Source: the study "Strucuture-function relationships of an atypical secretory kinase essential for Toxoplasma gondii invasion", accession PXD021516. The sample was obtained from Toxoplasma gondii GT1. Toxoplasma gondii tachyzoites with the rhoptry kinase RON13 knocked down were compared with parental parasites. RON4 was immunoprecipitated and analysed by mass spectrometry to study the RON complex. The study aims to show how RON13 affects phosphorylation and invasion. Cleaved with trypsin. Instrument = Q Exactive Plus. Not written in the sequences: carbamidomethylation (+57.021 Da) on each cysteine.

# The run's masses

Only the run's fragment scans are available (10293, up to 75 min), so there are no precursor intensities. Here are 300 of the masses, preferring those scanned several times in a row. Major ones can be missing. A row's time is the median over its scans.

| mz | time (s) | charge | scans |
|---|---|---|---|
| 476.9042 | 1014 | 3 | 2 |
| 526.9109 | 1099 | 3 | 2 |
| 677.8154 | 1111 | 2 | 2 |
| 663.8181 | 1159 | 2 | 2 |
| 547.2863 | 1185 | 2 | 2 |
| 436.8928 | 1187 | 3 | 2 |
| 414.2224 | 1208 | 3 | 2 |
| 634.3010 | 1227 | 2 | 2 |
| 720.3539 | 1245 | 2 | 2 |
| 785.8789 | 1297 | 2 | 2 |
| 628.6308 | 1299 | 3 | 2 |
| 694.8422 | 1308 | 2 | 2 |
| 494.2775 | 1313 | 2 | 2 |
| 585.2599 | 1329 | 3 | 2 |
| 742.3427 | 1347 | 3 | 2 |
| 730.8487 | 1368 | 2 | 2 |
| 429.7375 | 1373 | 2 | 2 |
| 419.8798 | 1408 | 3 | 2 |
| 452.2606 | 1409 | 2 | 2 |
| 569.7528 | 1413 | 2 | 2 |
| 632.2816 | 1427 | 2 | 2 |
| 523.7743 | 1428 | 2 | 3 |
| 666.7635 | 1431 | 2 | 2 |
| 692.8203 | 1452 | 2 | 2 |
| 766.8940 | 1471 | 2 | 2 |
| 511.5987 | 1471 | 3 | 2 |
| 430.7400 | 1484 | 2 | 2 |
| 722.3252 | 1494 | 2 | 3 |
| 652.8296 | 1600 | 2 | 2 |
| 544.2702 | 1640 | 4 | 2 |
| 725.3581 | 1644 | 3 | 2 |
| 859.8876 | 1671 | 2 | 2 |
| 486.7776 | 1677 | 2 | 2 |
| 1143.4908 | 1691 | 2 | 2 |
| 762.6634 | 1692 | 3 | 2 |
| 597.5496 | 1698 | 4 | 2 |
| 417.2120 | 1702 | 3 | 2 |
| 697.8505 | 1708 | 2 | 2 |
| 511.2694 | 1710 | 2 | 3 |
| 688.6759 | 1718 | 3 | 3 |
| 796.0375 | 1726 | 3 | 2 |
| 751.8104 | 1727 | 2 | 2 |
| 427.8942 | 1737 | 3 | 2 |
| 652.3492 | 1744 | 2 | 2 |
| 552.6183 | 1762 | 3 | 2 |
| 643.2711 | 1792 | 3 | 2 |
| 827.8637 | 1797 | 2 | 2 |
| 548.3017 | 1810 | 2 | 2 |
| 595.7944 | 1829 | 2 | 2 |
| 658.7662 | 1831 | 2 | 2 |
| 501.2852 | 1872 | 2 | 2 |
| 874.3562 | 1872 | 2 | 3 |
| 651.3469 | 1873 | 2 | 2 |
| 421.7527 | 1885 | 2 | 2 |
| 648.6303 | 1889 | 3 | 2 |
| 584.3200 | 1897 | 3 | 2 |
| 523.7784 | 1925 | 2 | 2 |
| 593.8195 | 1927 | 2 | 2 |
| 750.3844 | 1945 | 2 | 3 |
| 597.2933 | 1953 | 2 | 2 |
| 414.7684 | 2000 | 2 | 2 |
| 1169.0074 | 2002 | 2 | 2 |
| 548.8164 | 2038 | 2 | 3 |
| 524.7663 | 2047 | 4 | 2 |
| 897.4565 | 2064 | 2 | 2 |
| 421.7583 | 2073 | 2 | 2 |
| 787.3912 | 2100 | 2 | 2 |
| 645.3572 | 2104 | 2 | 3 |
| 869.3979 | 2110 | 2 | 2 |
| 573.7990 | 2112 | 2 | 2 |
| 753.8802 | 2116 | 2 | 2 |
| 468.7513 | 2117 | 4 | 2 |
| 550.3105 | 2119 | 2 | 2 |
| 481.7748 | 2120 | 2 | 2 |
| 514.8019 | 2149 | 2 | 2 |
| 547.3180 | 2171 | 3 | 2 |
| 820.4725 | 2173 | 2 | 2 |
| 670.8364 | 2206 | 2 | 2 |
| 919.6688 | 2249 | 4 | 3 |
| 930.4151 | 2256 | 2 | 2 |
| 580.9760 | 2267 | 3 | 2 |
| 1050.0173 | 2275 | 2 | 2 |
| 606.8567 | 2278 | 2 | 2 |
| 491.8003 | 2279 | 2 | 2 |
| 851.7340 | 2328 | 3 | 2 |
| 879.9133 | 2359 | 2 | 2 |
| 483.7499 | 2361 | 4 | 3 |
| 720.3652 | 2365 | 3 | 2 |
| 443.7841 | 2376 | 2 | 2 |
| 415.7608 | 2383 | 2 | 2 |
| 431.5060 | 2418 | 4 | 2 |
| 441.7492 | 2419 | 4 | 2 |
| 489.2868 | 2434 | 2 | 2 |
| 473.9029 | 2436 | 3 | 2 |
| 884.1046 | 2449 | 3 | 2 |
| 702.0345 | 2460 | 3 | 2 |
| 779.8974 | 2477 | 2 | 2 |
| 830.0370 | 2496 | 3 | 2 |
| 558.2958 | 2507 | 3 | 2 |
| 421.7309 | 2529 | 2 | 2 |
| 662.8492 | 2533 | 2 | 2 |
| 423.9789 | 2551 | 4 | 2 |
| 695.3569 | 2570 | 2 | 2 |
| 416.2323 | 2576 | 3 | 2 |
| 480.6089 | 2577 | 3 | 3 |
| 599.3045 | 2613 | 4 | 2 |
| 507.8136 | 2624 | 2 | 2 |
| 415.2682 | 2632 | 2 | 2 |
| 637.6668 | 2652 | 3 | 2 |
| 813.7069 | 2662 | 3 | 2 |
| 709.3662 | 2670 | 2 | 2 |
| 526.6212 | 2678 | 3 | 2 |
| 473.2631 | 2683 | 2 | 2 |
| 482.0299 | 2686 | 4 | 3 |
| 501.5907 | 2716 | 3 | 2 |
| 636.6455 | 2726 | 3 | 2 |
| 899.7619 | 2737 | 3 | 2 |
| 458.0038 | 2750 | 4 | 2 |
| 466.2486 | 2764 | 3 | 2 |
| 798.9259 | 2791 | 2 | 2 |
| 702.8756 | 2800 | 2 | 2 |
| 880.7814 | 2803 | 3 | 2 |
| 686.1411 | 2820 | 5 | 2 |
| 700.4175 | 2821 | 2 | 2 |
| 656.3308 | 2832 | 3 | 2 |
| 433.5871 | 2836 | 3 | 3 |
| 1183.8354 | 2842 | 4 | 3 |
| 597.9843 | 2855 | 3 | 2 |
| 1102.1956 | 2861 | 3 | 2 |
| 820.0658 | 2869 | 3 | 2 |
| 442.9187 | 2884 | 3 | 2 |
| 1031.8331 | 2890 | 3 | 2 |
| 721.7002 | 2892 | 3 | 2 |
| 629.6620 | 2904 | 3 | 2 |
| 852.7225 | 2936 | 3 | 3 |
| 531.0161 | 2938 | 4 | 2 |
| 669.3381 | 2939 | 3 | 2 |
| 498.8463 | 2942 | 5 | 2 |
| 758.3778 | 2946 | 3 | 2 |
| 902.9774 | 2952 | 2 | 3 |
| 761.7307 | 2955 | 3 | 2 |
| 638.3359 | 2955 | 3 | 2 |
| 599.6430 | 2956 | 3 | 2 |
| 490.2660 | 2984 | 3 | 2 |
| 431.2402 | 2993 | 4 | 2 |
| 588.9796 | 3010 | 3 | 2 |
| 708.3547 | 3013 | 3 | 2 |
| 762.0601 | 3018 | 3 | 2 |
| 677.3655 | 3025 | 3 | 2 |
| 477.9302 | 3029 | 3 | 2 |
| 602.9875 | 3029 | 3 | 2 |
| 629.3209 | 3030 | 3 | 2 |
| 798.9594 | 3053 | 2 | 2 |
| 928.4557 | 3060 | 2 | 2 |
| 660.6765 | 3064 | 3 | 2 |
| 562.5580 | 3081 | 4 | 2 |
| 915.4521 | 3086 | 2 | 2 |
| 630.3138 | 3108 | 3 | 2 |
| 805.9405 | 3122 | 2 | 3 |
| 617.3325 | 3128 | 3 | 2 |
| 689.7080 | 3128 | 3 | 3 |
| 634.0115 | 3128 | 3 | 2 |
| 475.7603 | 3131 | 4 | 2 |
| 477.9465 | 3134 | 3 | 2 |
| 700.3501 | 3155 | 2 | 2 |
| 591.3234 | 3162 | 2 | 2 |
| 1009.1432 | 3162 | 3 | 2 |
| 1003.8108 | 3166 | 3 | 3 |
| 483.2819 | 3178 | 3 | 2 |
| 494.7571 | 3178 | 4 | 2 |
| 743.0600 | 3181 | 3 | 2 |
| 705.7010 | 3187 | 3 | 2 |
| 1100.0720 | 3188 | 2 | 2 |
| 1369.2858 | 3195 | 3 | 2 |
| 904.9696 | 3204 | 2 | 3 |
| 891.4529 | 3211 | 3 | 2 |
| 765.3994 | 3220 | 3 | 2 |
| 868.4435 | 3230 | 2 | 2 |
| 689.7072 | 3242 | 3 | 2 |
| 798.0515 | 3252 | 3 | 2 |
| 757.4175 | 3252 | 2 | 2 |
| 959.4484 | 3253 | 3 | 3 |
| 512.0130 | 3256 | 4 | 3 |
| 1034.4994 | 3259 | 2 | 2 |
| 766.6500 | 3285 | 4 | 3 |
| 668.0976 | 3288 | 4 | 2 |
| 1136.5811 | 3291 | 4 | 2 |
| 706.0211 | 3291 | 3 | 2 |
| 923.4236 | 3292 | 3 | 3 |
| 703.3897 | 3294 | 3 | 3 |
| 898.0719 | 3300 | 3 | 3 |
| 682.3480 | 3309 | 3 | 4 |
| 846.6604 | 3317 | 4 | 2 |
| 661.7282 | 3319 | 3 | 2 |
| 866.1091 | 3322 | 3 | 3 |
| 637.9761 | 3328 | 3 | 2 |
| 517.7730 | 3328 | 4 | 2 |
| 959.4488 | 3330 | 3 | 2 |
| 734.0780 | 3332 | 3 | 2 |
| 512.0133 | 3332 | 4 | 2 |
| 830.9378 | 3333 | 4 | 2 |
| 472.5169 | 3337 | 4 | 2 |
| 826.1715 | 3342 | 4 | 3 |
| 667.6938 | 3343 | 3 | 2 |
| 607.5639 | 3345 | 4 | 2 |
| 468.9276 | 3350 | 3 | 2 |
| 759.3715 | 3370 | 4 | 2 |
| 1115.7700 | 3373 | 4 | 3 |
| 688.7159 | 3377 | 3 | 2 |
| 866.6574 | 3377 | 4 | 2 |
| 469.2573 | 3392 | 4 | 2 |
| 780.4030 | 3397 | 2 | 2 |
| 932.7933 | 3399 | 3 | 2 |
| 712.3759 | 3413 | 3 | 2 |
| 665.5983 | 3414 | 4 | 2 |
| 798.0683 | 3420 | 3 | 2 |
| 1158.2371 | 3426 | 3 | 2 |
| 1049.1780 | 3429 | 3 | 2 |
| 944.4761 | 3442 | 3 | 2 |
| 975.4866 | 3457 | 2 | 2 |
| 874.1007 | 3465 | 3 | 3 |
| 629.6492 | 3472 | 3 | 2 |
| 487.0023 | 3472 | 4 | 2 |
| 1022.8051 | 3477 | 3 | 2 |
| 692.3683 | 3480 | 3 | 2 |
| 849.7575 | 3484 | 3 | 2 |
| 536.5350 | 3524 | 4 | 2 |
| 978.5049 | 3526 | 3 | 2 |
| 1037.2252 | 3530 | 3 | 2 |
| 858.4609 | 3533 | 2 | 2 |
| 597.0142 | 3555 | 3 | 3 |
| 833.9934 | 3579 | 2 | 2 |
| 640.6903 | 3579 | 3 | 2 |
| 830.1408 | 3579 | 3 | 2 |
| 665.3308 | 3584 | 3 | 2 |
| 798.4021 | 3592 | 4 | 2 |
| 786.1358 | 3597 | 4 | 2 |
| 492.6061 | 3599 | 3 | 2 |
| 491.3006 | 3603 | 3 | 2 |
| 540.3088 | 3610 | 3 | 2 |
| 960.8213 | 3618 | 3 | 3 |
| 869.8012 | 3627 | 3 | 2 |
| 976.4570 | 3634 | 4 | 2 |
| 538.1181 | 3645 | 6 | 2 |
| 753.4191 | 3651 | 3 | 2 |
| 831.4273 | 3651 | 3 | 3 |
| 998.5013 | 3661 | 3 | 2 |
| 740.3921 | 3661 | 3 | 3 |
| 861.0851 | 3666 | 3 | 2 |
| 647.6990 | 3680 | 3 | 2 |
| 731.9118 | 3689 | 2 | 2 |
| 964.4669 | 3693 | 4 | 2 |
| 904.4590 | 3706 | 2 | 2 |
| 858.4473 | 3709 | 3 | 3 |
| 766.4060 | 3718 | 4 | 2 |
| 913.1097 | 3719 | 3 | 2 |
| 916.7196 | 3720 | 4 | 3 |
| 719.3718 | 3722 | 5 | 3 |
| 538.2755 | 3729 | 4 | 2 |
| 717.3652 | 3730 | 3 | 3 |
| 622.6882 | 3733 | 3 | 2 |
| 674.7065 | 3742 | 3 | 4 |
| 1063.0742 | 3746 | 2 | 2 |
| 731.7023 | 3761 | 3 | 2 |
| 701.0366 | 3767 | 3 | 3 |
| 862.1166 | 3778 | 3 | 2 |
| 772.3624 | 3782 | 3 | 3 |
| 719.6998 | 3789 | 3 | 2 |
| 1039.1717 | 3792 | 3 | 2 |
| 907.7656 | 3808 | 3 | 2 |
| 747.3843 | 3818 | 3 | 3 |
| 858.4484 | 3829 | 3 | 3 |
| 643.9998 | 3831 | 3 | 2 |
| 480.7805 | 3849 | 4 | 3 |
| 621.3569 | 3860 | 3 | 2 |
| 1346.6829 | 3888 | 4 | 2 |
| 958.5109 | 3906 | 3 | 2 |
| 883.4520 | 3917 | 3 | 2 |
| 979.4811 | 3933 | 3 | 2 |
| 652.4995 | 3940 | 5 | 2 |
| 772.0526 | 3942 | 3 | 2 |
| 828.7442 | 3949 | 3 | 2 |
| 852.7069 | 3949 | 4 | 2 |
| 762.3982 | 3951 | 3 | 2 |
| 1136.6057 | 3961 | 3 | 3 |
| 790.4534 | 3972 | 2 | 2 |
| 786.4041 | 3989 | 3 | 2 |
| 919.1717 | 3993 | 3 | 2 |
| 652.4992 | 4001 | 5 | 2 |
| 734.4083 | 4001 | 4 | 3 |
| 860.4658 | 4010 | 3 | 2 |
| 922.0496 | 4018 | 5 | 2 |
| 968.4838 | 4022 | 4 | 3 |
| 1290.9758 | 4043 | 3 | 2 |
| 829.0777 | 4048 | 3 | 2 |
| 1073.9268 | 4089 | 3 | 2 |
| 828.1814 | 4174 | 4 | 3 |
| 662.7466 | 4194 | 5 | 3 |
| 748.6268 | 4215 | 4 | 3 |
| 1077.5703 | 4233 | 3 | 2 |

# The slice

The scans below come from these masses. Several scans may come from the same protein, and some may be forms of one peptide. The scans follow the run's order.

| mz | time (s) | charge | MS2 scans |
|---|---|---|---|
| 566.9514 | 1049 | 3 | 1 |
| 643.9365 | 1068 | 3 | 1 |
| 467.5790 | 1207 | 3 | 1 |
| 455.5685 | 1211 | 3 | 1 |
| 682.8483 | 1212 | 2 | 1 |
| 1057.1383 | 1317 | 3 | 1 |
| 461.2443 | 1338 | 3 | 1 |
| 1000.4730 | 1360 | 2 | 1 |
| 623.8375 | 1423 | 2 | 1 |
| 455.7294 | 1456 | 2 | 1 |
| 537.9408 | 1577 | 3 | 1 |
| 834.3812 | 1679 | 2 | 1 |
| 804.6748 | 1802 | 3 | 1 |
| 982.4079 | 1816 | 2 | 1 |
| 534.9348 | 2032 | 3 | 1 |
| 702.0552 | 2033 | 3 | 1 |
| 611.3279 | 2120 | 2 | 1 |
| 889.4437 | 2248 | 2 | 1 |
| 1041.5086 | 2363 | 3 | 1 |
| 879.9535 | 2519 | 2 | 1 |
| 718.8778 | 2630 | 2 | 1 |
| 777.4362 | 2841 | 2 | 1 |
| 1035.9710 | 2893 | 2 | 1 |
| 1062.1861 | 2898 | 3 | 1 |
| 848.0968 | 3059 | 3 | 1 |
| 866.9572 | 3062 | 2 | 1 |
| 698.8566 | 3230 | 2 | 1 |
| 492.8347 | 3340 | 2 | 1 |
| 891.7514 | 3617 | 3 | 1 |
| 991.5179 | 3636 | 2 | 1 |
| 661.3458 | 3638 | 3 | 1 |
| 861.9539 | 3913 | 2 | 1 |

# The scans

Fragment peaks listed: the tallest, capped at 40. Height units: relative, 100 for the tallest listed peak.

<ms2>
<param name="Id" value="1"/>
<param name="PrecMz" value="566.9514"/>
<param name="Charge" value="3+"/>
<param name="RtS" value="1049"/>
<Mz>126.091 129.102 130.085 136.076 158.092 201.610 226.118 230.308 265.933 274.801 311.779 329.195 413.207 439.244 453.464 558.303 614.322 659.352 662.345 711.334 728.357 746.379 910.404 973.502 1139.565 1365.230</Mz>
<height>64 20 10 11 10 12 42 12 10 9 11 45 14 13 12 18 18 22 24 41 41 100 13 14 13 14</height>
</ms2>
Proposed peptides:
1. KQIEDNPQSTTQPGR	99%
Ion assignments: 158.092 -> y1-NH3 | 226.118 -> int PQ | 329.195 -> y3 | 413.207 -> b7(2+) | 439.244 -> y4-H2O | 558.303 -> y5 | 614.322 -> b5 | 659.352 -> y6 | 711.334 -> b6-NH3 | 728.357 -> b6 | 746.379 -> y7

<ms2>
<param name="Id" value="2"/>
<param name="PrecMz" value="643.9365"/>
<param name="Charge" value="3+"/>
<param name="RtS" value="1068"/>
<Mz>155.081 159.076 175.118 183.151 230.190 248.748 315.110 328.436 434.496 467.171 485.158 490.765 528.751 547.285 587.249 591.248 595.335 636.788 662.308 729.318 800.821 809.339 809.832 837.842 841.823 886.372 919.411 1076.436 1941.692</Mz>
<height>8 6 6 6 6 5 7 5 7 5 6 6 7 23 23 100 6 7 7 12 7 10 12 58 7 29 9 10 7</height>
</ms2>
Proposed peptides:
1. ASPGCGEAGSHGAEDEATAR	90%
Ion assignments: 155.081 -> int PG | 159.076 -> b2 | 175.118 -> y1 | 315.110 -> int PGC | 547.285 -> y5 | 591.248 -> y18(3+) | 662.308 -> y6 | 729.318 -> y15(2+) | 800.821 -> y16-NH3(2+) | 809.339 -> y16(2+) | 837.842 -> y17(2+) | 886.372 -> y18(2+) | 919.411 -> y9

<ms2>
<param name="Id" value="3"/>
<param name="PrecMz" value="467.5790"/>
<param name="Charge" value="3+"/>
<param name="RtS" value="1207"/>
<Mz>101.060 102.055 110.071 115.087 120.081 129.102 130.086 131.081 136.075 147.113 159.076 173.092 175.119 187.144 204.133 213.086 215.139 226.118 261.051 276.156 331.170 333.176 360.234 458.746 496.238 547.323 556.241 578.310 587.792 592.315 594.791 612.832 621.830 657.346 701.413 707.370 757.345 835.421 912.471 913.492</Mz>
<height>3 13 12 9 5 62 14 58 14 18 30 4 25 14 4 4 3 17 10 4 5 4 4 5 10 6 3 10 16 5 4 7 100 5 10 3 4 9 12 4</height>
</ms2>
Proposed peptides:
1. SASSRPGGGPSLTAR	90%
Ion assignments: 131.081 -> a2 | 159.076 -> b2 | 173.092 -> int TA | 175.119 -> y1 | 187.144 -> int LT-CO | 215.139 -> int LT | 331.170 -> int SSR | 547.323 -> y5 | 578.310 -> y12(2+) | 612.832 -> y13-H2O(2+) | 621.830 -> y13(2+) | 657.346 -> y14(2+) | 757.345 -> b9

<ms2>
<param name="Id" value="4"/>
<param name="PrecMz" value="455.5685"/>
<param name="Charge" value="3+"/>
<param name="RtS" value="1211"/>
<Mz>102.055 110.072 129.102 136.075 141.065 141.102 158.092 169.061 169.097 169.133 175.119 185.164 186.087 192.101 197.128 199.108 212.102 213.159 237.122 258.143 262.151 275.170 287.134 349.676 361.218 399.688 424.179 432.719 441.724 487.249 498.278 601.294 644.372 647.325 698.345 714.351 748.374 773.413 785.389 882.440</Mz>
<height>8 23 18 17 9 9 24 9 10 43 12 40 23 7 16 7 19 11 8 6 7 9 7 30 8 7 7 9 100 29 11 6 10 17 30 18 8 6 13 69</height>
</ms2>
Proposed peptides:
1. NATPVPASEHVSR	99%
Ion assignments: 102.055 -> Imm-E | 110.072 -> Imm-H | 141.102 -> int PA-CO | 158.092 -> a2 | 169.061 -> b2-NH3 | 169.097 -> int PA | 169.133 -> int PV-CO | 175.119 -> y1 | 186.087 -> b2 | 197.128 -> int PV | 199.108 -> int TP | 262.151 -> y2 | 287.134 -> b3 | 361.218 -> y3 | 432.719 -> y8-H2O(2+) | 441.724 -> y8(2+) | 498.278 -> y4 | 714.351 -> y6 | 785.389 -> y7 | 882.440 -> y8

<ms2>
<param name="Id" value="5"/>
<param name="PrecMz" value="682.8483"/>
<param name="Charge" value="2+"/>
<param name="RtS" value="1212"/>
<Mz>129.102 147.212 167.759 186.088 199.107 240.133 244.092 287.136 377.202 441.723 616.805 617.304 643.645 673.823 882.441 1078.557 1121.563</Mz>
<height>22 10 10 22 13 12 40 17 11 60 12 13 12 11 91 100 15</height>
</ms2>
Same neutral mass as scan 4, at another charge and at about the same time. The peaks in common include that scan's b2, b3, y8 and y8(2+).
Proposed peptides:
1. NATPVPASEHVSR	90%
Ion assignments: 186.088 -> b2 | 199.107 -> int TP | 287.136 -> b3 | 441.723 -> y8(2+) | 617.304 -> y12-NH3(2+) | 882.441 -> y8 | 1078.557 -> y10

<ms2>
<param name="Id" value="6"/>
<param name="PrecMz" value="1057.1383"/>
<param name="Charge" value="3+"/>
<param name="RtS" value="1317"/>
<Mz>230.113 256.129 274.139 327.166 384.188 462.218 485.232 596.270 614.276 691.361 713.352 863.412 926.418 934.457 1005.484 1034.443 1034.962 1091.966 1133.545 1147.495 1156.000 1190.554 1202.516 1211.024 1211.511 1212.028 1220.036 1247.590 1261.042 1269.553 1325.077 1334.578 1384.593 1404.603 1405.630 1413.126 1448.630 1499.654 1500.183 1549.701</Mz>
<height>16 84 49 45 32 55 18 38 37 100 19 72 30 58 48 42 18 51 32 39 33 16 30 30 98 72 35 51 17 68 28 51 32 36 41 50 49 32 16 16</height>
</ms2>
Proposed peptides:
1. TATAGTEVQQDTDTNSGSGTGGGAAAGDTKGEEK	99%
Ion assignments: 230.113 -> int TAG | 256.129 -> b3-H2O | 274.139 -> b3 | 327.166 -> b4-H2O | 384.188 -> b5-H2O | 462.218 -> y4 | 485.232 -> b6-H2O | 614.276 -> b7-H2O | 691.361 -> y6 | 713.352 -> b8-H2O | 863.412 -> y8 | 926.418 -> y21(2+) | 934.457 -> y9 | 1005.484 -> y10 | 1034.443 -> y23(2+) | 1091.966 -> y24(2+) | 1133.545 -> y12 | 1147.495 -> y25-NH3(2+) | 1156.000 -> y25(2+) | 1190.554 -> y13 | 1211.024 -> y26-H2O(2+) | 1211.511 -> y26-NH3(2+) | 1220.036 -> y26(2+) | 1247.590 -> y14 | 1261.042 -> y27-NH3(2+) | 1269.553 -> y27(2+) | 1325.077 -> y28-H2O(2+) | 1384.593 -> y29(2+) | 1404.603 -> y30-NH3(2+) | 1405.630 -> y16 | 1413.126 -> y30(2+) | 1448.630 -> y31(2+) | 1549.701 -> y18

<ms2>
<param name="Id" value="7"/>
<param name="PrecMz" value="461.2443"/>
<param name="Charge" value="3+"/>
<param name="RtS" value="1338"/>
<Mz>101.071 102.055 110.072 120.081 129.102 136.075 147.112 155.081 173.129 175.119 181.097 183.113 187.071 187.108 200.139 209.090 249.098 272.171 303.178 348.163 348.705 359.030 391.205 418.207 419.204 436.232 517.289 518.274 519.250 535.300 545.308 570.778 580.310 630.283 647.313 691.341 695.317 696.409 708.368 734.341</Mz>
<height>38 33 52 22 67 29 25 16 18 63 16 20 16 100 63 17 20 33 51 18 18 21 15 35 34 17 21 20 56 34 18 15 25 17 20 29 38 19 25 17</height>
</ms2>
Proposed peptides:
1. QHAVVLSQTDAGR	99%
Ion assignments: 101.071 -> a1 | 110.072 -> Imm-H | 175.119 -> y1 | 187.071 -> int DA | 249.098 -> b2-NH3 | 303.178 -> y3 | 418.207 -> y4 | 419.204 -> b4-NH3 | 436.232 -> b4 | 517.289 -> b5-H2O | 518.274 -> b5-NH3 | 519.250 -> y5 | 535.300 -> b5 | 630.283 -> y6-NH3 | 647.313 -> y6 | 734.341 -> y7

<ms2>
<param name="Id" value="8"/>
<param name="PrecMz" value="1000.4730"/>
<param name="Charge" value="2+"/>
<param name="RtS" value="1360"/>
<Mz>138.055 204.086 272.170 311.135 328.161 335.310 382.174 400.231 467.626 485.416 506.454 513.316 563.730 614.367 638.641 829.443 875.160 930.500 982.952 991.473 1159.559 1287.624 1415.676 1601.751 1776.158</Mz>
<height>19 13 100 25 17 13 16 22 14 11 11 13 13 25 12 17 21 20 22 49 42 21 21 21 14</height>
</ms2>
Proposed peptides:
1. QAQAGEQQNDTSQTLQPR	99%
Ion assignments: 272.170 -> y2 | 311.135 -> b3-NH3 | 328.161 -> b3 | 382.174 -> b4-NH3 | 400.231 -> y3 | 513.316 -> y4 | 614.367 -> y5 | 829.443 -> y7 | 930.500 -> y8 | 991.473 -> precursor-H2O(2+) | 1159.559 -> y10 | 1287.624 -> y11 | 1415.676 -> y12 | 1601.751 -> y14

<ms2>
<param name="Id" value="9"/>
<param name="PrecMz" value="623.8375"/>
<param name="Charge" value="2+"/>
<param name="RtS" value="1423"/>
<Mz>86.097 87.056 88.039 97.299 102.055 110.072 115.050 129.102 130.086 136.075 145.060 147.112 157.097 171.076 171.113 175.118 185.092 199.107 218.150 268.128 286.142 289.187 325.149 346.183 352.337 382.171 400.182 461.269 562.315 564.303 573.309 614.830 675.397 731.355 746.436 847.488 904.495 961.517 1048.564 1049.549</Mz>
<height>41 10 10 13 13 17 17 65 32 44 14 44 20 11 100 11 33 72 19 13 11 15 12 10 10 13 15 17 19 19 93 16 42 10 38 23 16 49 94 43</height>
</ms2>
Proposed peptides:
1. TPSGGTALTTAAAK	99%
Ion assignments: 86.097 -> Imm-L/I | 87.056 -> int GG-CO | 115.050 -> int GG | 129.102 -> y1-H2O | 130.086 -> y1-NH3 | 145.060 -> int SG | 147.112 -> y1 | 157.097 -> int PS-CO | 171.113 -> a2 | 185.092 -> int PS | 199.107 -> b2 | 218.150 -> y2 | 268.128 -> b3-H2O | 286.142 -> b3 | 289.187 -> y3 | 325.149 -> b4-H2O | 382.171 -> b5-H2O | 400.182 -> b5 | 461.269 -> y5 | 562.315 -> y6 | 564.303 -> y13-H2O(2+) | 573.309 -> y13(2+) | 614.830 -> precursor-H2O(2+) | 675.397 -> y7 | 746.436 -> y8 | 847.488 -> y9 | 904.495 -> y10 | 961.517 -> y11 | 1048.564 -> y12

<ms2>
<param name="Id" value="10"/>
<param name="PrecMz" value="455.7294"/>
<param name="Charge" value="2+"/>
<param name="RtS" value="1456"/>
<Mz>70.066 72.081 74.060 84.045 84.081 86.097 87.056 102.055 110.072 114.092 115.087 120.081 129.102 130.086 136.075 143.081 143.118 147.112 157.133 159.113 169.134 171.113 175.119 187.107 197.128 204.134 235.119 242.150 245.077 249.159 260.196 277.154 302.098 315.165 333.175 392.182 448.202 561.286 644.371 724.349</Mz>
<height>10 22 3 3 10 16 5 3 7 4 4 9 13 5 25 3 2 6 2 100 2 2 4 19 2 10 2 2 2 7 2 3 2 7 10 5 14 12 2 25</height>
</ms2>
Proposed peptides:
1. SVYLDEGK	99%
Ion assignments: 72.081 -> Imm-V | 84.045 -> Imm-E-H2O | 84.081 -> Imm-K-NH3 | 86.097 -> Imm-L/I | 102.055 -> Imm-E | 129.102 -> y1-H2O | 130.086 -> y1-NH3 | 136.075 -> Imm-Y | 147.112 -> y1 | 159.113 -> a2 | 187.107 -> b2 | 204.134 -> y2 | 245.077 -> int DE | 249.159 -> int YL-CO | 277.154 -> int YL | 302.098 -> int DEG | 315.165 -> y3-H2O | 333.175 -> y3 | 392.182 -> int YLD | 448.202 -> y4 | 561.286 -> y5 | 724.349 -> y6

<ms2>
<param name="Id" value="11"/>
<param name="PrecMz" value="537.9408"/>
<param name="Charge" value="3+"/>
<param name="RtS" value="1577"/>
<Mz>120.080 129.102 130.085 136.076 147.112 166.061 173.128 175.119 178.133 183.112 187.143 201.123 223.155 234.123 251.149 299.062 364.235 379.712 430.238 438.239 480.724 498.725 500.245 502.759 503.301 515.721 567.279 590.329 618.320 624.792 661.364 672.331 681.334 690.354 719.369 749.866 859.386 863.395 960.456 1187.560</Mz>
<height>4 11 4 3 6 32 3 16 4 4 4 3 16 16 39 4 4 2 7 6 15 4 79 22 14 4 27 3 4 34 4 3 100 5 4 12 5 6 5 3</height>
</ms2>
Proposed peptides:
1. IHLDEERTDSQIR	99%
Ion assignments: 175.119 -> y1 | 223.155 -> a2 | 251.149 -> b2 | 364.235 -> b3 | 438.239 -> y7(2+) | 500.245 -> y12(3+) | 502.759 -> y8(2+) | 567.279 -> y9(2+) | 618.320 -> y5 | 624.792 -> y10(2+) | 672.331 -> y11-H2O(2+) | 681.334 -> y11(2+) | 719.369 -> y6 | 749.866 -> y12(2+)

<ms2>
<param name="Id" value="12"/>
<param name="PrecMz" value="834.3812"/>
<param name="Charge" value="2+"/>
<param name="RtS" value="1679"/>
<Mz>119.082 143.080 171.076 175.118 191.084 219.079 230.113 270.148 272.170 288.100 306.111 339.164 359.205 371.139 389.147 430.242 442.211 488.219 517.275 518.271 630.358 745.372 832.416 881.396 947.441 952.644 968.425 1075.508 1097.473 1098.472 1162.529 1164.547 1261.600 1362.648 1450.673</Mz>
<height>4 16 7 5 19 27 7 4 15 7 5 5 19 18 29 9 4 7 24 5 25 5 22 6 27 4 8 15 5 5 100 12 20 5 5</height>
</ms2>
Proposed peptides:
1. SMSTVSQDSDISASPR	99%
Ion assignments: 175.118 -> y1 | 191.084 -> a2 | 219.079 -> b2 | 272.170 -> y2 | 288.100 -> b3-H2O | 306.111 -> b3 | 359.205 -> y3 | 389.147 -> b4-H2O | 430.242 -> y4 | 488.219 -> b5-H2O | 517.275 -> y5 | 630.358 -> y6 | 745.372 -> y7 | 832.416 -> y8 | 947.441 -> y9 | 1075.508 -> y10 | 1162.529 -> y11 | 1261.600 -> y12 | 1362.648 -> y13

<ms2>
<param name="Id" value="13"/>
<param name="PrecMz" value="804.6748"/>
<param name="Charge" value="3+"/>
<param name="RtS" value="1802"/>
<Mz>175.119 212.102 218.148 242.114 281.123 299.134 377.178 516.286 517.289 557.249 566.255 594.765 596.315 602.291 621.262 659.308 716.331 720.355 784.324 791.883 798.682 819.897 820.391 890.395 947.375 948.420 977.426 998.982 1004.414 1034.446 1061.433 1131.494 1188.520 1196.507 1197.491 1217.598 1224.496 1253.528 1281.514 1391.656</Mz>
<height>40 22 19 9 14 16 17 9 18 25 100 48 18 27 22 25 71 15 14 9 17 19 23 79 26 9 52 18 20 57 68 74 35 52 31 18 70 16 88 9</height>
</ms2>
Proposed peptides:
1. EYRGDYYGGYGPGSSSGGPQSDR	99%
Ion assignments: 175.119 -> y1 | 212.102 -> int GPG | 242.114 -> int PGS | 299.134 -> int GPGS | 377.178 -> y3 | 557.249 -> y12-H2O(2+) | 566.255 -> y12(2+) | 594.765 -> y13(2+) | 602.291 -> y5 | 621.262 -> b5 | 659.308 -> y6 | 716.331 -> y7 | 784.324 -> b6 | 890.395 -> y9 | 977.426 -> y10 | 1004.414 -> b8 | 1034.446 -> y11 | 1061.433 -> b9 | 1131.494 -> y12 | 1188.520 -> y13 | 1224.496 -> b10 | 1253.528 -> a11 | 1281.514 -> b11

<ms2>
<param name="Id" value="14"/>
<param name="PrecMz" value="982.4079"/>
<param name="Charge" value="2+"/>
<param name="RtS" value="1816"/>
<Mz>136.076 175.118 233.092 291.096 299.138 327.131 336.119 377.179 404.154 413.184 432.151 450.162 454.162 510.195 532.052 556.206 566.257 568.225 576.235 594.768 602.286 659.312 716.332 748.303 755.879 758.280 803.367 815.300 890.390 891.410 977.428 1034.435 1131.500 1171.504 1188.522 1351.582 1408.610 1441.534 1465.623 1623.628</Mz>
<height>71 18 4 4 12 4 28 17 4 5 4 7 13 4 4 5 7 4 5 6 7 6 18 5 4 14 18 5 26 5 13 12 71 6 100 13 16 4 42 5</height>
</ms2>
Relative to scan 13, this peptide measures about 448.20 Da lighter. Shared peaks include scan 13's y7, y9, y10, y11, y12, y12(2+), y13 and y13(2+). Shifted by that mass: that scan's b6 to 336.119 (b3 here), b8 to 556.206 (b5 here).
Proposed peptides:
1. GDYYGGYGPGSSSGGPQSDR	99%
Ion assignments: 136.076 -> Imm-Y | 175.118 -> y1 | 336.119 -> b3 | 377.179 -> y3 | 556.206 -> b5 | 566.257 -> y12(2+) | 594.768 -> y13(2+) | 602.286 -> y5 | 659.312 -> y6 | 716.332 -> y7 | 758.280 -> b7-H2O | 803.367 -> y8 | 815.300 -> b8-H2O | 890.390 -> y9 | 977.428 -> y10 | 1034.435 -> y11 | 1131.500 -> y12 | 1171.504 -> y13-NH3 | 1188.522 -> y13 | 1351.582 -> y14 | 1408.610 -> y15 | 1465.623 -> y16

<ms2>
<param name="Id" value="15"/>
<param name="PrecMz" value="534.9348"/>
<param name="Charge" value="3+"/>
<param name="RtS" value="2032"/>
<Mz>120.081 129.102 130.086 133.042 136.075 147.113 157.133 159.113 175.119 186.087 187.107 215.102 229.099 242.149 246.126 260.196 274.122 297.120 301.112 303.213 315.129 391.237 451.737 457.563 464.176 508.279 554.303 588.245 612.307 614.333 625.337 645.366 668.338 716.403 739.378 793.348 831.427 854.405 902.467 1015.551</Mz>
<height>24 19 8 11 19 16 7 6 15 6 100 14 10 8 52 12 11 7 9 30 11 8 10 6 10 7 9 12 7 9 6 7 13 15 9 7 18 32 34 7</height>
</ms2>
Proposed peptides:
1. CLENAIADANIDKR	99%
Ion assignments: 133.042 -> a1 | 175.119 -> y1 | 246.126 -> a2 | 274.122 -> b2 | 297.120 -> int ENA-H2O | 301.112 -> int DAN | 303.213 -> y2 | 315.129 -> int ENA | 451.737 -> y8(2+) | 508.279 -> y9(2+) | 588.245 -> b5 | 645.366 -> y5 | 716.403 -> y6 | 831.427 -> y7 | 902.467 -> y8 | 1015.551 -> y9

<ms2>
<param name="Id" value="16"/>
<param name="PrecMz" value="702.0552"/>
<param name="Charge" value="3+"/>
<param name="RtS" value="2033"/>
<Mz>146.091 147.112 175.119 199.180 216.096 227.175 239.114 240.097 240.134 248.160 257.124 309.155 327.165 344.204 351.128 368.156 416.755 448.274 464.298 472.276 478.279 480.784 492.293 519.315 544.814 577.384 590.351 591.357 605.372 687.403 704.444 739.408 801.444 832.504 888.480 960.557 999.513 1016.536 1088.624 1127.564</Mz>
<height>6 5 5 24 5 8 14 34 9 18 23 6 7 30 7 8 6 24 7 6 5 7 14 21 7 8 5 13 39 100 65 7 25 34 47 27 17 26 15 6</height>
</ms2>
Proposed peptides:
1. LLQHLVQQQQSNPAASITK	99%
Ion assignments: 147.112 -> y1 | 199.180 -> a2 | 216.096 -> int QS | 227.175 -> b2 | 240.134 -> int PAA | 248.160 -> y2 | 257.124 -> int QQ | 327.165 -> int PAAS | 344.204 -> y7(2+) | 416.755 -> b7(2+) | 448.274 -> y4 | 464.298 -> a4 | 472.276 -> b8-NH3(2+) | 478.279 -> int QHLV | 480.784 -> b8(2+) | 492.293 -> b4 | 519.315 -> y5 | 544.814 -> b9(2+) | 577.384 -> a5 | 590.351 -> y6 | 605.372 -> b5 | 687.403 -> y7 | 704.444 -> b6 | 801.444 -> y8 | 832.504 -> b7 | 888.480 -> y9 | 960.557 -> b8 | 999.513 -> y10-NH3 | 1016.536 -> y10 | 1088.624 -> b9 | 1127.564 -> y11-NH3

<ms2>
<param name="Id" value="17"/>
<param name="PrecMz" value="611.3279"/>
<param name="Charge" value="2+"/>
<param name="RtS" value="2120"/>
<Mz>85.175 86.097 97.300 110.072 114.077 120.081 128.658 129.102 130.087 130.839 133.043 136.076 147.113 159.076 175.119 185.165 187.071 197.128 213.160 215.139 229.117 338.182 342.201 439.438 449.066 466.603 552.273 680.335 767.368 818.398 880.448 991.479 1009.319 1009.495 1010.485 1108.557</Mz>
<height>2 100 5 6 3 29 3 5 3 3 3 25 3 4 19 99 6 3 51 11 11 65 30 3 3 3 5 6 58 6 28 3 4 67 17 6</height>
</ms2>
Proposed peptides:
1. IVEISQVDYR	99%
Ion assignments: 86.097 -> Imm-L/I | 136.076 -> Imm-Y | 175.119 -> y1 | 185.165 -> a2 | 213.160 -> b2 | 229.117 -> int VE | 338.182 -> y2 | 342.201 -> b3 | 552.273 -> y4 | 680.335 -> y5 | 767.368 -> y6 | 880.448 -> y7 | 991.479 -> y8-H2O | 1009.495 -> y8 | 1108.557 -> y9

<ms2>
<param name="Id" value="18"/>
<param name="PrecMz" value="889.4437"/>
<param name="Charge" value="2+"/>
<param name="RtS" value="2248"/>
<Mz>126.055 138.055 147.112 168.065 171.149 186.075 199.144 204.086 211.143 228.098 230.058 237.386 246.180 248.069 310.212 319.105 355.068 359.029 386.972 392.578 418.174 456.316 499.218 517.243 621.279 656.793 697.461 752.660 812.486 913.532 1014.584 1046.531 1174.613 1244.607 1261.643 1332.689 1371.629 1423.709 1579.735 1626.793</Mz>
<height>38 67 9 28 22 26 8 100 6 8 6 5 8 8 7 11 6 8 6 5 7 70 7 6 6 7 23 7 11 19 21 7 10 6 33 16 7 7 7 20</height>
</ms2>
Proposed peptides:
1. RSWSSLSRGGDSQQAR	45%
2. other	55%
Ion assignments: 517.243 -> b4 | 1174.613 -> y11 | 1244.607 -> y12-NH3 | 1261.643 -> y12

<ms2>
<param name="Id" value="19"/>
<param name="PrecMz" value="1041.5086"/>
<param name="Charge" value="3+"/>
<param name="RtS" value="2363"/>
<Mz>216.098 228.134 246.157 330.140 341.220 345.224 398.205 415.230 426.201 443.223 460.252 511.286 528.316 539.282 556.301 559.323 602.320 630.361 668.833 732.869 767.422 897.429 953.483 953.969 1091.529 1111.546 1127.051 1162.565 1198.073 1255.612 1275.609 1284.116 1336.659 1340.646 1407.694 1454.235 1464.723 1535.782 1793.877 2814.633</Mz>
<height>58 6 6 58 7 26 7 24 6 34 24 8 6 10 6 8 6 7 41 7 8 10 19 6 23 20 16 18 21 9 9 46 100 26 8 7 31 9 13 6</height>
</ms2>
Proposed peptides:
1. SQNLLGDAAATSSLGSNAGAPQGTGEHAVDVAR	99%
Ion assignments: 216.098 -> b2 | 228.134 -> int NL | 246.157 -> y2 | 330.140 -> b3 | 341.220 -> int NLL | 345.224 -> y3 | 415.230 -> a4 | 426.201 -> b4-NH3 | 443.223 -> b4 | 460.252 -> y4 | 528.316 -> a5 | 539.282 -> b5-NH3 | 556.301 -> b5 | 559.323 -> y5 | 630.361 -> y6 | 668.833 -> y13(2+) | 732.869 -> y15(2+) | 767.422 -> y7 | 897.429 -> y19(2+) | 953.483 -> y9 | 953.969 -> y20(2+) | 1091.529 -> y23(2+) | 1111.546 -> y11 | 1127.051 -> y24(2+) | 1162.565 -> y25(2+) | 1198.073 -> y26(2+) | 1255.612 -> y27(2+) | 1275.609 -> y28-NH3(2+) | 1284.116 -> y28(2+) | 1336.659 -> y13 | 1340.646 -> y29(2+) | 1407.694 -> y14 | 1454.235 -> y31(2+) | 1464.723 -> y15 | 1535.782 -> y16 | 1793.877 -> y19

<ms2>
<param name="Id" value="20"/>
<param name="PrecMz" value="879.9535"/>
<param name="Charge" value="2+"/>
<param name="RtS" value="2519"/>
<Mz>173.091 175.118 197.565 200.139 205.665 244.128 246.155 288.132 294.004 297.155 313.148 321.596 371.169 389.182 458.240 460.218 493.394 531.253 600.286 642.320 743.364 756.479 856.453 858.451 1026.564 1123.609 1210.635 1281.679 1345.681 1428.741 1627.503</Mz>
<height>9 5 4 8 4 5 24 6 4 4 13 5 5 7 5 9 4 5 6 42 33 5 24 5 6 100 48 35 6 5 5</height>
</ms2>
Proposed peptides:
1. TAASFASPGLLTPSPDAR	99%
Ion assignments: 173.091 -> b2 | 175.118 -> y1 | 244.128 -> b3 | 246.155 -> y2 | 313.148 -> b4-H2O | 458.240 -> y4 | 460.218 -> b5-H2O | 531.253 -> b6-H2O | 642.320 -> y6 | 743.364 -> y7 | 856.453 -> y8 | 1026.564 -> y10 | 1123.609 -> y11 | 1210.635 -> y12 | 1281.679 -> y13 | 1428.741 -> y14

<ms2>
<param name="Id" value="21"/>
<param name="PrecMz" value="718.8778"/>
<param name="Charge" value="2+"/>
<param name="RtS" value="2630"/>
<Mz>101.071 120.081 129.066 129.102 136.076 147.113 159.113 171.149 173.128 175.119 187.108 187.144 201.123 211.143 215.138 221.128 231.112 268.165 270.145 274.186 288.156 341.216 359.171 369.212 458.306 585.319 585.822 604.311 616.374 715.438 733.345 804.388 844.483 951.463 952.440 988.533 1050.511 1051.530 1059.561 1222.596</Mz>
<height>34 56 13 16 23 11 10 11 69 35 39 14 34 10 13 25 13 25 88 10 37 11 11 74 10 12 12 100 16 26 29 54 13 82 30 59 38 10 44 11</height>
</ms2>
Proposed peptides:
1. SLSVVFAEPSAAMK	99%
Ion assignments: 120.081 -> Imm-F | 129.102 -> y1-H2O | 147.113 -> y1 | 159.113 -> int SV-CO | 173.128 -> a2 | 187.108 -> int SV | 201.123 -> b2 | 270.145 -> b3-H2O | 288.156 -> b3 | 369.212 -> b4-H2O | 604.311 -> y6 | 733.345 -> y7 | 804.388 -> y8 | 951.463 -> y9 | 1050.511 -> y10

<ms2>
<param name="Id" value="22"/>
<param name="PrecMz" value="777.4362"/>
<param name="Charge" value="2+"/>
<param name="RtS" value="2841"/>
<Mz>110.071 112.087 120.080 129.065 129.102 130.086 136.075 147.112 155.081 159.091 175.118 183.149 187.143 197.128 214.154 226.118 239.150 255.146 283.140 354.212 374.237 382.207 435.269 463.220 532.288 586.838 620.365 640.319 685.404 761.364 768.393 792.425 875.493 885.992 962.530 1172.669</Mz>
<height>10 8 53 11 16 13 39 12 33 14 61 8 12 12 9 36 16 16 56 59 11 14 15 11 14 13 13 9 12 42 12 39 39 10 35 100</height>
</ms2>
Proposed peptides:
1. VGPGAPLSPSAFVNLK	90%
Ion assignments: 120.080 -> Imm-F | 129.102 -> a2 | 130.086 -> y1-NH3 | 147.112 -> y1 | 226.118 -> int PGA | 283.140 -> int GPGA | 354.212 -> a5 | 374.237 -> y3 | 382.207 -> b5 | 586.838 -> y11(2+) | 620.365 -> y5 | 875.493 -> y8 | 962.530 -> y9 | 1172.669 -> y11

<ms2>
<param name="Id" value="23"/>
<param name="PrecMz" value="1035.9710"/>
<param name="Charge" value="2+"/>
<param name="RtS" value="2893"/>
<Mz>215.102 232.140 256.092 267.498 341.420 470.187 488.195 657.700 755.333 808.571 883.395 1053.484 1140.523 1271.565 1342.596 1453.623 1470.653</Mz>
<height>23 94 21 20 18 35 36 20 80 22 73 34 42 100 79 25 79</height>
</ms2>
Proposed peptides:
1. DVDSAIQAMSGIQGSTYDGR	99%
Ion assignments: 215.102 -> b2 | 232.140 -> y2 | 470.187 -> b5-H2O | 488.195 -> b5 | 755.333 -> y7 | 883.395 -> y8 | 1053.484 -> y10 | 1140.523 -> y11 | 1271.565 -> y12 | 1342.596 -> y13 | 1453.623 -> y14-NH3 | 1470.653 -> y14

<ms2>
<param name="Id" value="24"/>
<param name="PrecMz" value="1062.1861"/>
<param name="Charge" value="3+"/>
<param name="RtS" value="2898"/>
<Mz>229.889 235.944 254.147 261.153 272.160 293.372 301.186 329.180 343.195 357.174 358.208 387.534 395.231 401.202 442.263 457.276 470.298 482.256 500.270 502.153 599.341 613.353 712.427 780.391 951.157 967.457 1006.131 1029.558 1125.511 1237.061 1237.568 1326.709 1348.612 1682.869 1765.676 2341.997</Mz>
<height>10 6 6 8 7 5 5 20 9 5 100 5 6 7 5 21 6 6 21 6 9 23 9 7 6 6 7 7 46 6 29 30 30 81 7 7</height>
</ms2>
Proposed peptides:
1. VLETGIVPPTINQEETDPECDLNYVPNK	90%
Ion assignments: 261.153 -> y2 | 272.160 -> int TGI | 329.180 -> int TIN | 358.208 -> y3 | 395.231 -> int VPPT | 401.202 -> int LETG | 457.276 -> y4 | 482.256 -> b5-H2O | 500.270 -> b5 | 613.353 -> b6 | 712.427 -> b7 | 1237.061 -> y21(2+) | 1348.612 -> y11

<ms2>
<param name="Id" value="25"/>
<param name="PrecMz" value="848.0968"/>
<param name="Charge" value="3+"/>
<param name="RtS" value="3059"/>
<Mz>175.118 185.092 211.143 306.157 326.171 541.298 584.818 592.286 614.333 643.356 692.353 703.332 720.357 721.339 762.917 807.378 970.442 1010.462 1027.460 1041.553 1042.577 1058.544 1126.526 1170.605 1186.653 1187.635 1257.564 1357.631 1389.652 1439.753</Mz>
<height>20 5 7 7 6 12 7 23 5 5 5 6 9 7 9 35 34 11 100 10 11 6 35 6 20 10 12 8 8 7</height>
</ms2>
Proposed peptides:
1. AVADALGKPLSYVMVGYSQTGQMR	90%
Ion assignments: 175.118 -> y1 | 211.143 -> int PL | 306.157 -> y2 | 541.298 -> b6 | 584.818 -> b12-H2O(2+) | 592.286 -> y5 | 643.356 -> b13(2+) | 720.357 -> y6 | 807.378 -> y7 | 970.442 -> y8 | 1027.460 -> y9 | 1126.526 -> y10 | 1186.653 -> b12 | 1257.564 -> y11

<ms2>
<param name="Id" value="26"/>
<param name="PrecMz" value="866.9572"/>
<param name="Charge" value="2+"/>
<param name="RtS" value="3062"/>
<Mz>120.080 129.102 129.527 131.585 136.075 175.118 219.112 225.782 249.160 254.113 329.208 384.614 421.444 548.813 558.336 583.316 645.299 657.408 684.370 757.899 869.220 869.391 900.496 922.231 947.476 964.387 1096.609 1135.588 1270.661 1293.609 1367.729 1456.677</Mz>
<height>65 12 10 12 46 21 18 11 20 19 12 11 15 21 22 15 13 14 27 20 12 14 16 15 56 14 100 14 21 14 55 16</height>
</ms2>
Proposed peptides:
1. FAFPSSPVENVAAAVAR	99%
Ion assignments: 120.080 -> Imm-F | 175.118 -> y1 | 219.112 -> b2 | 548.813 -> y11(2+) | 558.336 -> y6 | 583.316 -> y12-H2O(2+) | 657.408 -> y7 | 684.370 -> y14(2+) | 757.899 -> y15(2+) | 900.496 -> y9 | 1096.609 -> y11 | 1270.661 -> y13 | 1367.729 -> y14

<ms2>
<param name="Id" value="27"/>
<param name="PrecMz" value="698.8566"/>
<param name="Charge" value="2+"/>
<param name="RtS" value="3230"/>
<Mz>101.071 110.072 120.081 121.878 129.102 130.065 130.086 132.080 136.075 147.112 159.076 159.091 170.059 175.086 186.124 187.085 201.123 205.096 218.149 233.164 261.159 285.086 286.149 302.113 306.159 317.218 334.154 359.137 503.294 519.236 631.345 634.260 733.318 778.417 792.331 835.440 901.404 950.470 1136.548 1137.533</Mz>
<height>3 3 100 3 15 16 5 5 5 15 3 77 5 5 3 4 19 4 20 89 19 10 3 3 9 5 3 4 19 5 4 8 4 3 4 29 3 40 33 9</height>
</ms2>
Proposed peptides:
1. LFWDGFQWVAK	99%
Ion assignments: 101.071 -> Imm-Q | 120.081 -> Imm-F | 129.102 -> y1-H2O | 130.086 -> y1-NH3 | 147.112 -> y1 | 159.091 -> Imm-W | 201.123 -> y2-NH3 | 205.096 -> int GF | 218.149 -> y2 | 233.164 -> a2 | 261.159 -> b2 | 302.113 -> int WD | 306.159 -> int FW-CO | 317.218 -> y3 | 334.154 -> int FW | 359.137 -> int WDG | 503.294 -> y4 | 519.236 -> int GFQW | 631.345 -> y5 | 778.417 -> y6 | 835.440 -> y7 | 950.470 -> y8 | 1136.548 -> y9

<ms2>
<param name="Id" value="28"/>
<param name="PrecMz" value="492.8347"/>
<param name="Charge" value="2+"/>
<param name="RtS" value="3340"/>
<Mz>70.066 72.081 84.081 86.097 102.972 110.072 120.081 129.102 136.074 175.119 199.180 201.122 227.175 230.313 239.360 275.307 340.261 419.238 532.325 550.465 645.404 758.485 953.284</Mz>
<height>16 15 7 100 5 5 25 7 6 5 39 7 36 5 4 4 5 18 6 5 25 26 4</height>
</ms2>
Proposed peptides:
1. ILILLPFR	99%
Ion assignments: 70.066 -> Imm-P | 86.097 -> Imm-L/I | 120.081 -> Imm-F | 175.119 -> y1 | 199.180 -> a2 | 227.175 -> b2 | 340.261 -> b3 | 419.238 -> y3 | 532.325 -> y4 | 645.404 -> y5 | 758.485 -> y6

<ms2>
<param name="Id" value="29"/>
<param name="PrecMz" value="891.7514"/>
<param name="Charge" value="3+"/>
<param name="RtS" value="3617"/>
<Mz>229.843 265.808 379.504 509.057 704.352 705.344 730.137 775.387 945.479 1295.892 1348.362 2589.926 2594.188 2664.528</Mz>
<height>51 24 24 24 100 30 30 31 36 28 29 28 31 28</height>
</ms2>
Proposed peptides:
1. GFAFCEYLDPNVTDVAVAGLNNMR	60%
2. other	40%
Ion assignments: 704.352 -> y6 | 775.387 -> y7 | 945.479 -> y9

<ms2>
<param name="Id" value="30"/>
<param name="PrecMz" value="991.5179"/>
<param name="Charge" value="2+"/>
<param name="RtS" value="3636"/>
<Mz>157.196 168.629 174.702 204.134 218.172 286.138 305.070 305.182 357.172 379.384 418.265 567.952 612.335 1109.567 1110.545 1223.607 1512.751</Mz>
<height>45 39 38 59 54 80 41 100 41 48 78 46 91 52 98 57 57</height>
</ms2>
Proposed peptides:
1. DVAALAAFLASDQAGYITGK	90%
Ion assignments: 204.134 -> y2 | 286.138 -> b3 | 305.182 -> y3 | 357.172 -> b4 | 418.265 -> y4 | 612.335 -> b7 | 1110.545 -> y11 | 1223.607 -> y12 | 1512.751 -> y15

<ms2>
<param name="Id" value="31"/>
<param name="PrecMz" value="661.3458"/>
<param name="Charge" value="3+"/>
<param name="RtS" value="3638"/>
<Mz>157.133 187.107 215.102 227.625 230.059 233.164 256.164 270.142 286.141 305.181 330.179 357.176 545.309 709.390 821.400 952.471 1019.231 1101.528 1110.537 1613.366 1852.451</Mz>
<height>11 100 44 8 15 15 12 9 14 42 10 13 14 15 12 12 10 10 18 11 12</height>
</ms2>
The same neutral mass as scan 30, in a different charge state and at about the same time. Recurring here: scan 30's b3, b4, y3 and y11.
Proposed peptides:
1. DVAALAAFLASDQAGYITGK	90%
Ion assignments: 187.107 -> a2 | 215.102 -> b2 | 256.164 -> int AAL | 286.141 -> b3 | 305.181 -> y3 | 357.176 -> b4 | 709.390 -> y7 | 952.471 -> y9 | 1110.537 -> y11

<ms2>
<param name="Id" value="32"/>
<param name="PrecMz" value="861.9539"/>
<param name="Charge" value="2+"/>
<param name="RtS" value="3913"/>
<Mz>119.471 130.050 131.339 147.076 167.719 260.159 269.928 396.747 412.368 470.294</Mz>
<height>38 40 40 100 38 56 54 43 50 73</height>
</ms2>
Proposed peptides:
1. LEETSFAQYIAPLLQ	60%
2. other	40%
Ion assignments: 130.050 -> y1-NH3 | 147.076 -> y1 | 260.159 -> y2 | 470.294 -> y4

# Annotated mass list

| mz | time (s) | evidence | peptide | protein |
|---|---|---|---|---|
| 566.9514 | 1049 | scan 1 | KQIEDNPQSTTQPGR | Ras-related protein Rab11 (A0A125YY15) |
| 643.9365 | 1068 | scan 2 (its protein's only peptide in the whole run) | ASPGCGEAGSHGAEDEATAR | Eukaryotic glutathione synthase, atp binding domain-containing protein (S7UWP8) (rests on one peptide) |
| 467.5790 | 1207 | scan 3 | SASSRPGGGPSLTAR | Transcription elongation factor SPT6 (S7W102) |
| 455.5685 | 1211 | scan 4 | NATPVPASEHVSR | RNA recognition motif-containing protein (S7UPP3) |
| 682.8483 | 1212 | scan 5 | NATPVPASEHVSR | RNA recognition motif-containing protein (S7UPP3) |
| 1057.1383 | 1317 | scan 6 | TATAGTEVQQDTDTNSGSGTGGGAAAGDTKGEEK | RNA recognition motif-containing protein (S7UPP3) |
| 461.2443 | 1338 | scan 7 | QHAVVLSQTDAGR | Small-subunit processome Utp12 domain-containing protein (S7W3Y0) |
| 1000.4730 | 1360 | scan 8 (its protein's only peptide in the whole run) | QAQAGEQQNDTSQTLQPR | Uncharacterized protein (S7V4Y2) (rests on one peptide) |
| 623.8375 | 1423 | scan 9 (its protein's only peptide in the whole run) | TPSGGTALTTAAAK | Ankyrin repeat-containing protein (S7V1L4) (rests on one peptide) |
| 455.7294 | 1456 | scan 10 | SVYLDEGK | Ras-related protein Rab11 (A0A125YY15) |
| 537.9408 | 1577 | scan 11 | IHLDEERTDSQIR | Ras-related protein Rab11 (A0A125YY15) |
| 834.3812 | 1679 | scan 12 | SMSTVSQDSDISASPR | Putative transmembrane protein (S7URB9) |
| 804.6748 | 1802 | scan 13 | EYRGDYYGGYGPGSSSGGPQSDR | Splicing factor U2AF family SnRNP auxilary factor large subunit, RRM domain-containing protein (S7UK80) |
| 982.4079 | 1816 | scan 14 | GDYYGGYGPGSSSGGPQSDR | Splicing factor U2AF family SnRNP auxilary factor large subunit, RRM domain-containing protein (S7UK80) |
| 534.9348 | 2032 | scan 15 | CLENAIADANIDKR | Nodulation protein E (A0A125YFZ7) |
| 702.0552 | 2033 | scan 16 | LLQHLVQQQQSNPAASITK | Small-subunit processome Utp12 domain-containing protein (S7W3Y0) |
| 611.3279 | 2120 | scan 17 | IVEISQVDYR | Alveolin domain containing intermediate filament IMC4 (A0A125YPY9) |
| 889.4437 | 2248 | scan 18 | RSWSSLSRGGDSQQAR (only a guess) | Transcription elongation factor SPT6 (S7W102), if the peptide is right |
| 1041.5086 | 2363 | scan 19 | SQNLLGDAAATSSLGSNAGAPQGTGEHAVDVAR | RNA recognition motif-containing protein (S7UPP3) |
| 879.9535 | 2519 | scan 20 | TAASFASPGLLTPSPDAR | RNA recognition motif-containing protein (S7UPP3) |
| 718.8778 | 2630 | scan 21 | SLSVVFAEPSAAMK | RNA recognition motif-containing protein (S7UPP3) |
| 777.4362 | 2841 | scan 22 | VGPGAPLSPSAFVNLK | Putative GCN1 (S7WJ42) |
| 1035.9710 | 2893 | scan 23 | DVDSAIQAMSGIQGSTYDGR | RNA recognition motif-containing protein (S7UPP3) |
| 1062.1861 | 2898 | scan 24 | VLETGIVPPTINQEETDPECDLNYVPNK | Nodulation protein E (A0A125YFZ7) |
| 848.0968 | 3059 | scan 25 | AVADALGKPLSYVMVGYSQTGQMR | L-dopachrome isomerase (A0A125YP70) |
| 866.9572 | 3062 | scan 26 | FAFPSSPVENVAAAVAR | Putative transmembrane protein (S7URB9) |
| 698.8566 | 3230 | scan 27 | LFWDGFQWVAK | Splicing factor U2AF family SnRNP auxilary factor large subunit, RRM domain-containing protein (S7UK80) |
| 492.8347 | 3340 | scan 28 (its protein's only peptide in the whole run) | ILILLPFR | Digestive organ expansion factor-like protein (S7WDA9) (rests on one peptide) |
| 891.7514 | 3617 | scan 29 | GFAFCEYLDPNVTDVAVAGLNNMR (uncertain) | RNA recognition motif-containing protein (S7UPP3), if the peptide is right |
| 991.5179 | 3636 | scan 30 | DVAALAAFLASDQAGYITGK | 3-oxoacyl-[acyl-carrier-protein] reductase (S7V1K3) |
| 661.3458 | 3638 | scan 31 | DVAALAAFLASDQAGYITGK | 3-oxoacyl-[acyl-carrier-protein] reductase (S7V1K3) |
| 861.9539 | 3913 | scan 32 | LEETSFAQYIAPLLQ (uncertain) | Splicing factor U2AF family SnRNP auxilary factor large subunit, RRM domain-containing protein (S7UK80), if the peptide is right |

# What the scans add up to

- Scans 1, 10 and 11: 3 peptides of Ras-related protein Rab11 (TGGT1_289680, A0A125YY15). These scans cover residues 52-59, 180-194 and 198-210 of its 219 residues.
- Scans 4, 5, 6, 19, 20, 21 and 23: 6 peptides of RNA recognition motif-containing protein (TGGT1_291950, S7UPP3). These scans cover residues 35-52, 98-130, 513-546, 604-616 and 690-723 of its 725 residues. Scan 29 may belong here too.
- Scans 7 and 16: 2 peptides of Small-subunit processome Utp12 domain-containing protein (TGGT1_203370, S7W3Y0). These scans cover residues 670-688 and 698-710 of its 774 residues.
- Scans 12 and 26: 2 peptides of Putative transmembrane protein (TGGT1_363940, S7URB9). These scans cover residues 140-155 and 176-192 of its 490 residues.
- Scans 13, 14 and 27: 3 peptides of Splicing factor U2AF family SnRNP auxilary factor large subunit, RRM domain-containing protein (TGGT1_319850, S7UK80). These scans cover residues 50-72 and 235-245 of its 495 residues. Scan 32 may belong here too.
- Scans 15 and 24: 2 peptides of Nodulation protein E (TGGT1_293590, A0A125YFZ7). These scans cover residues 414-427 and 489-516 of its 551 residues.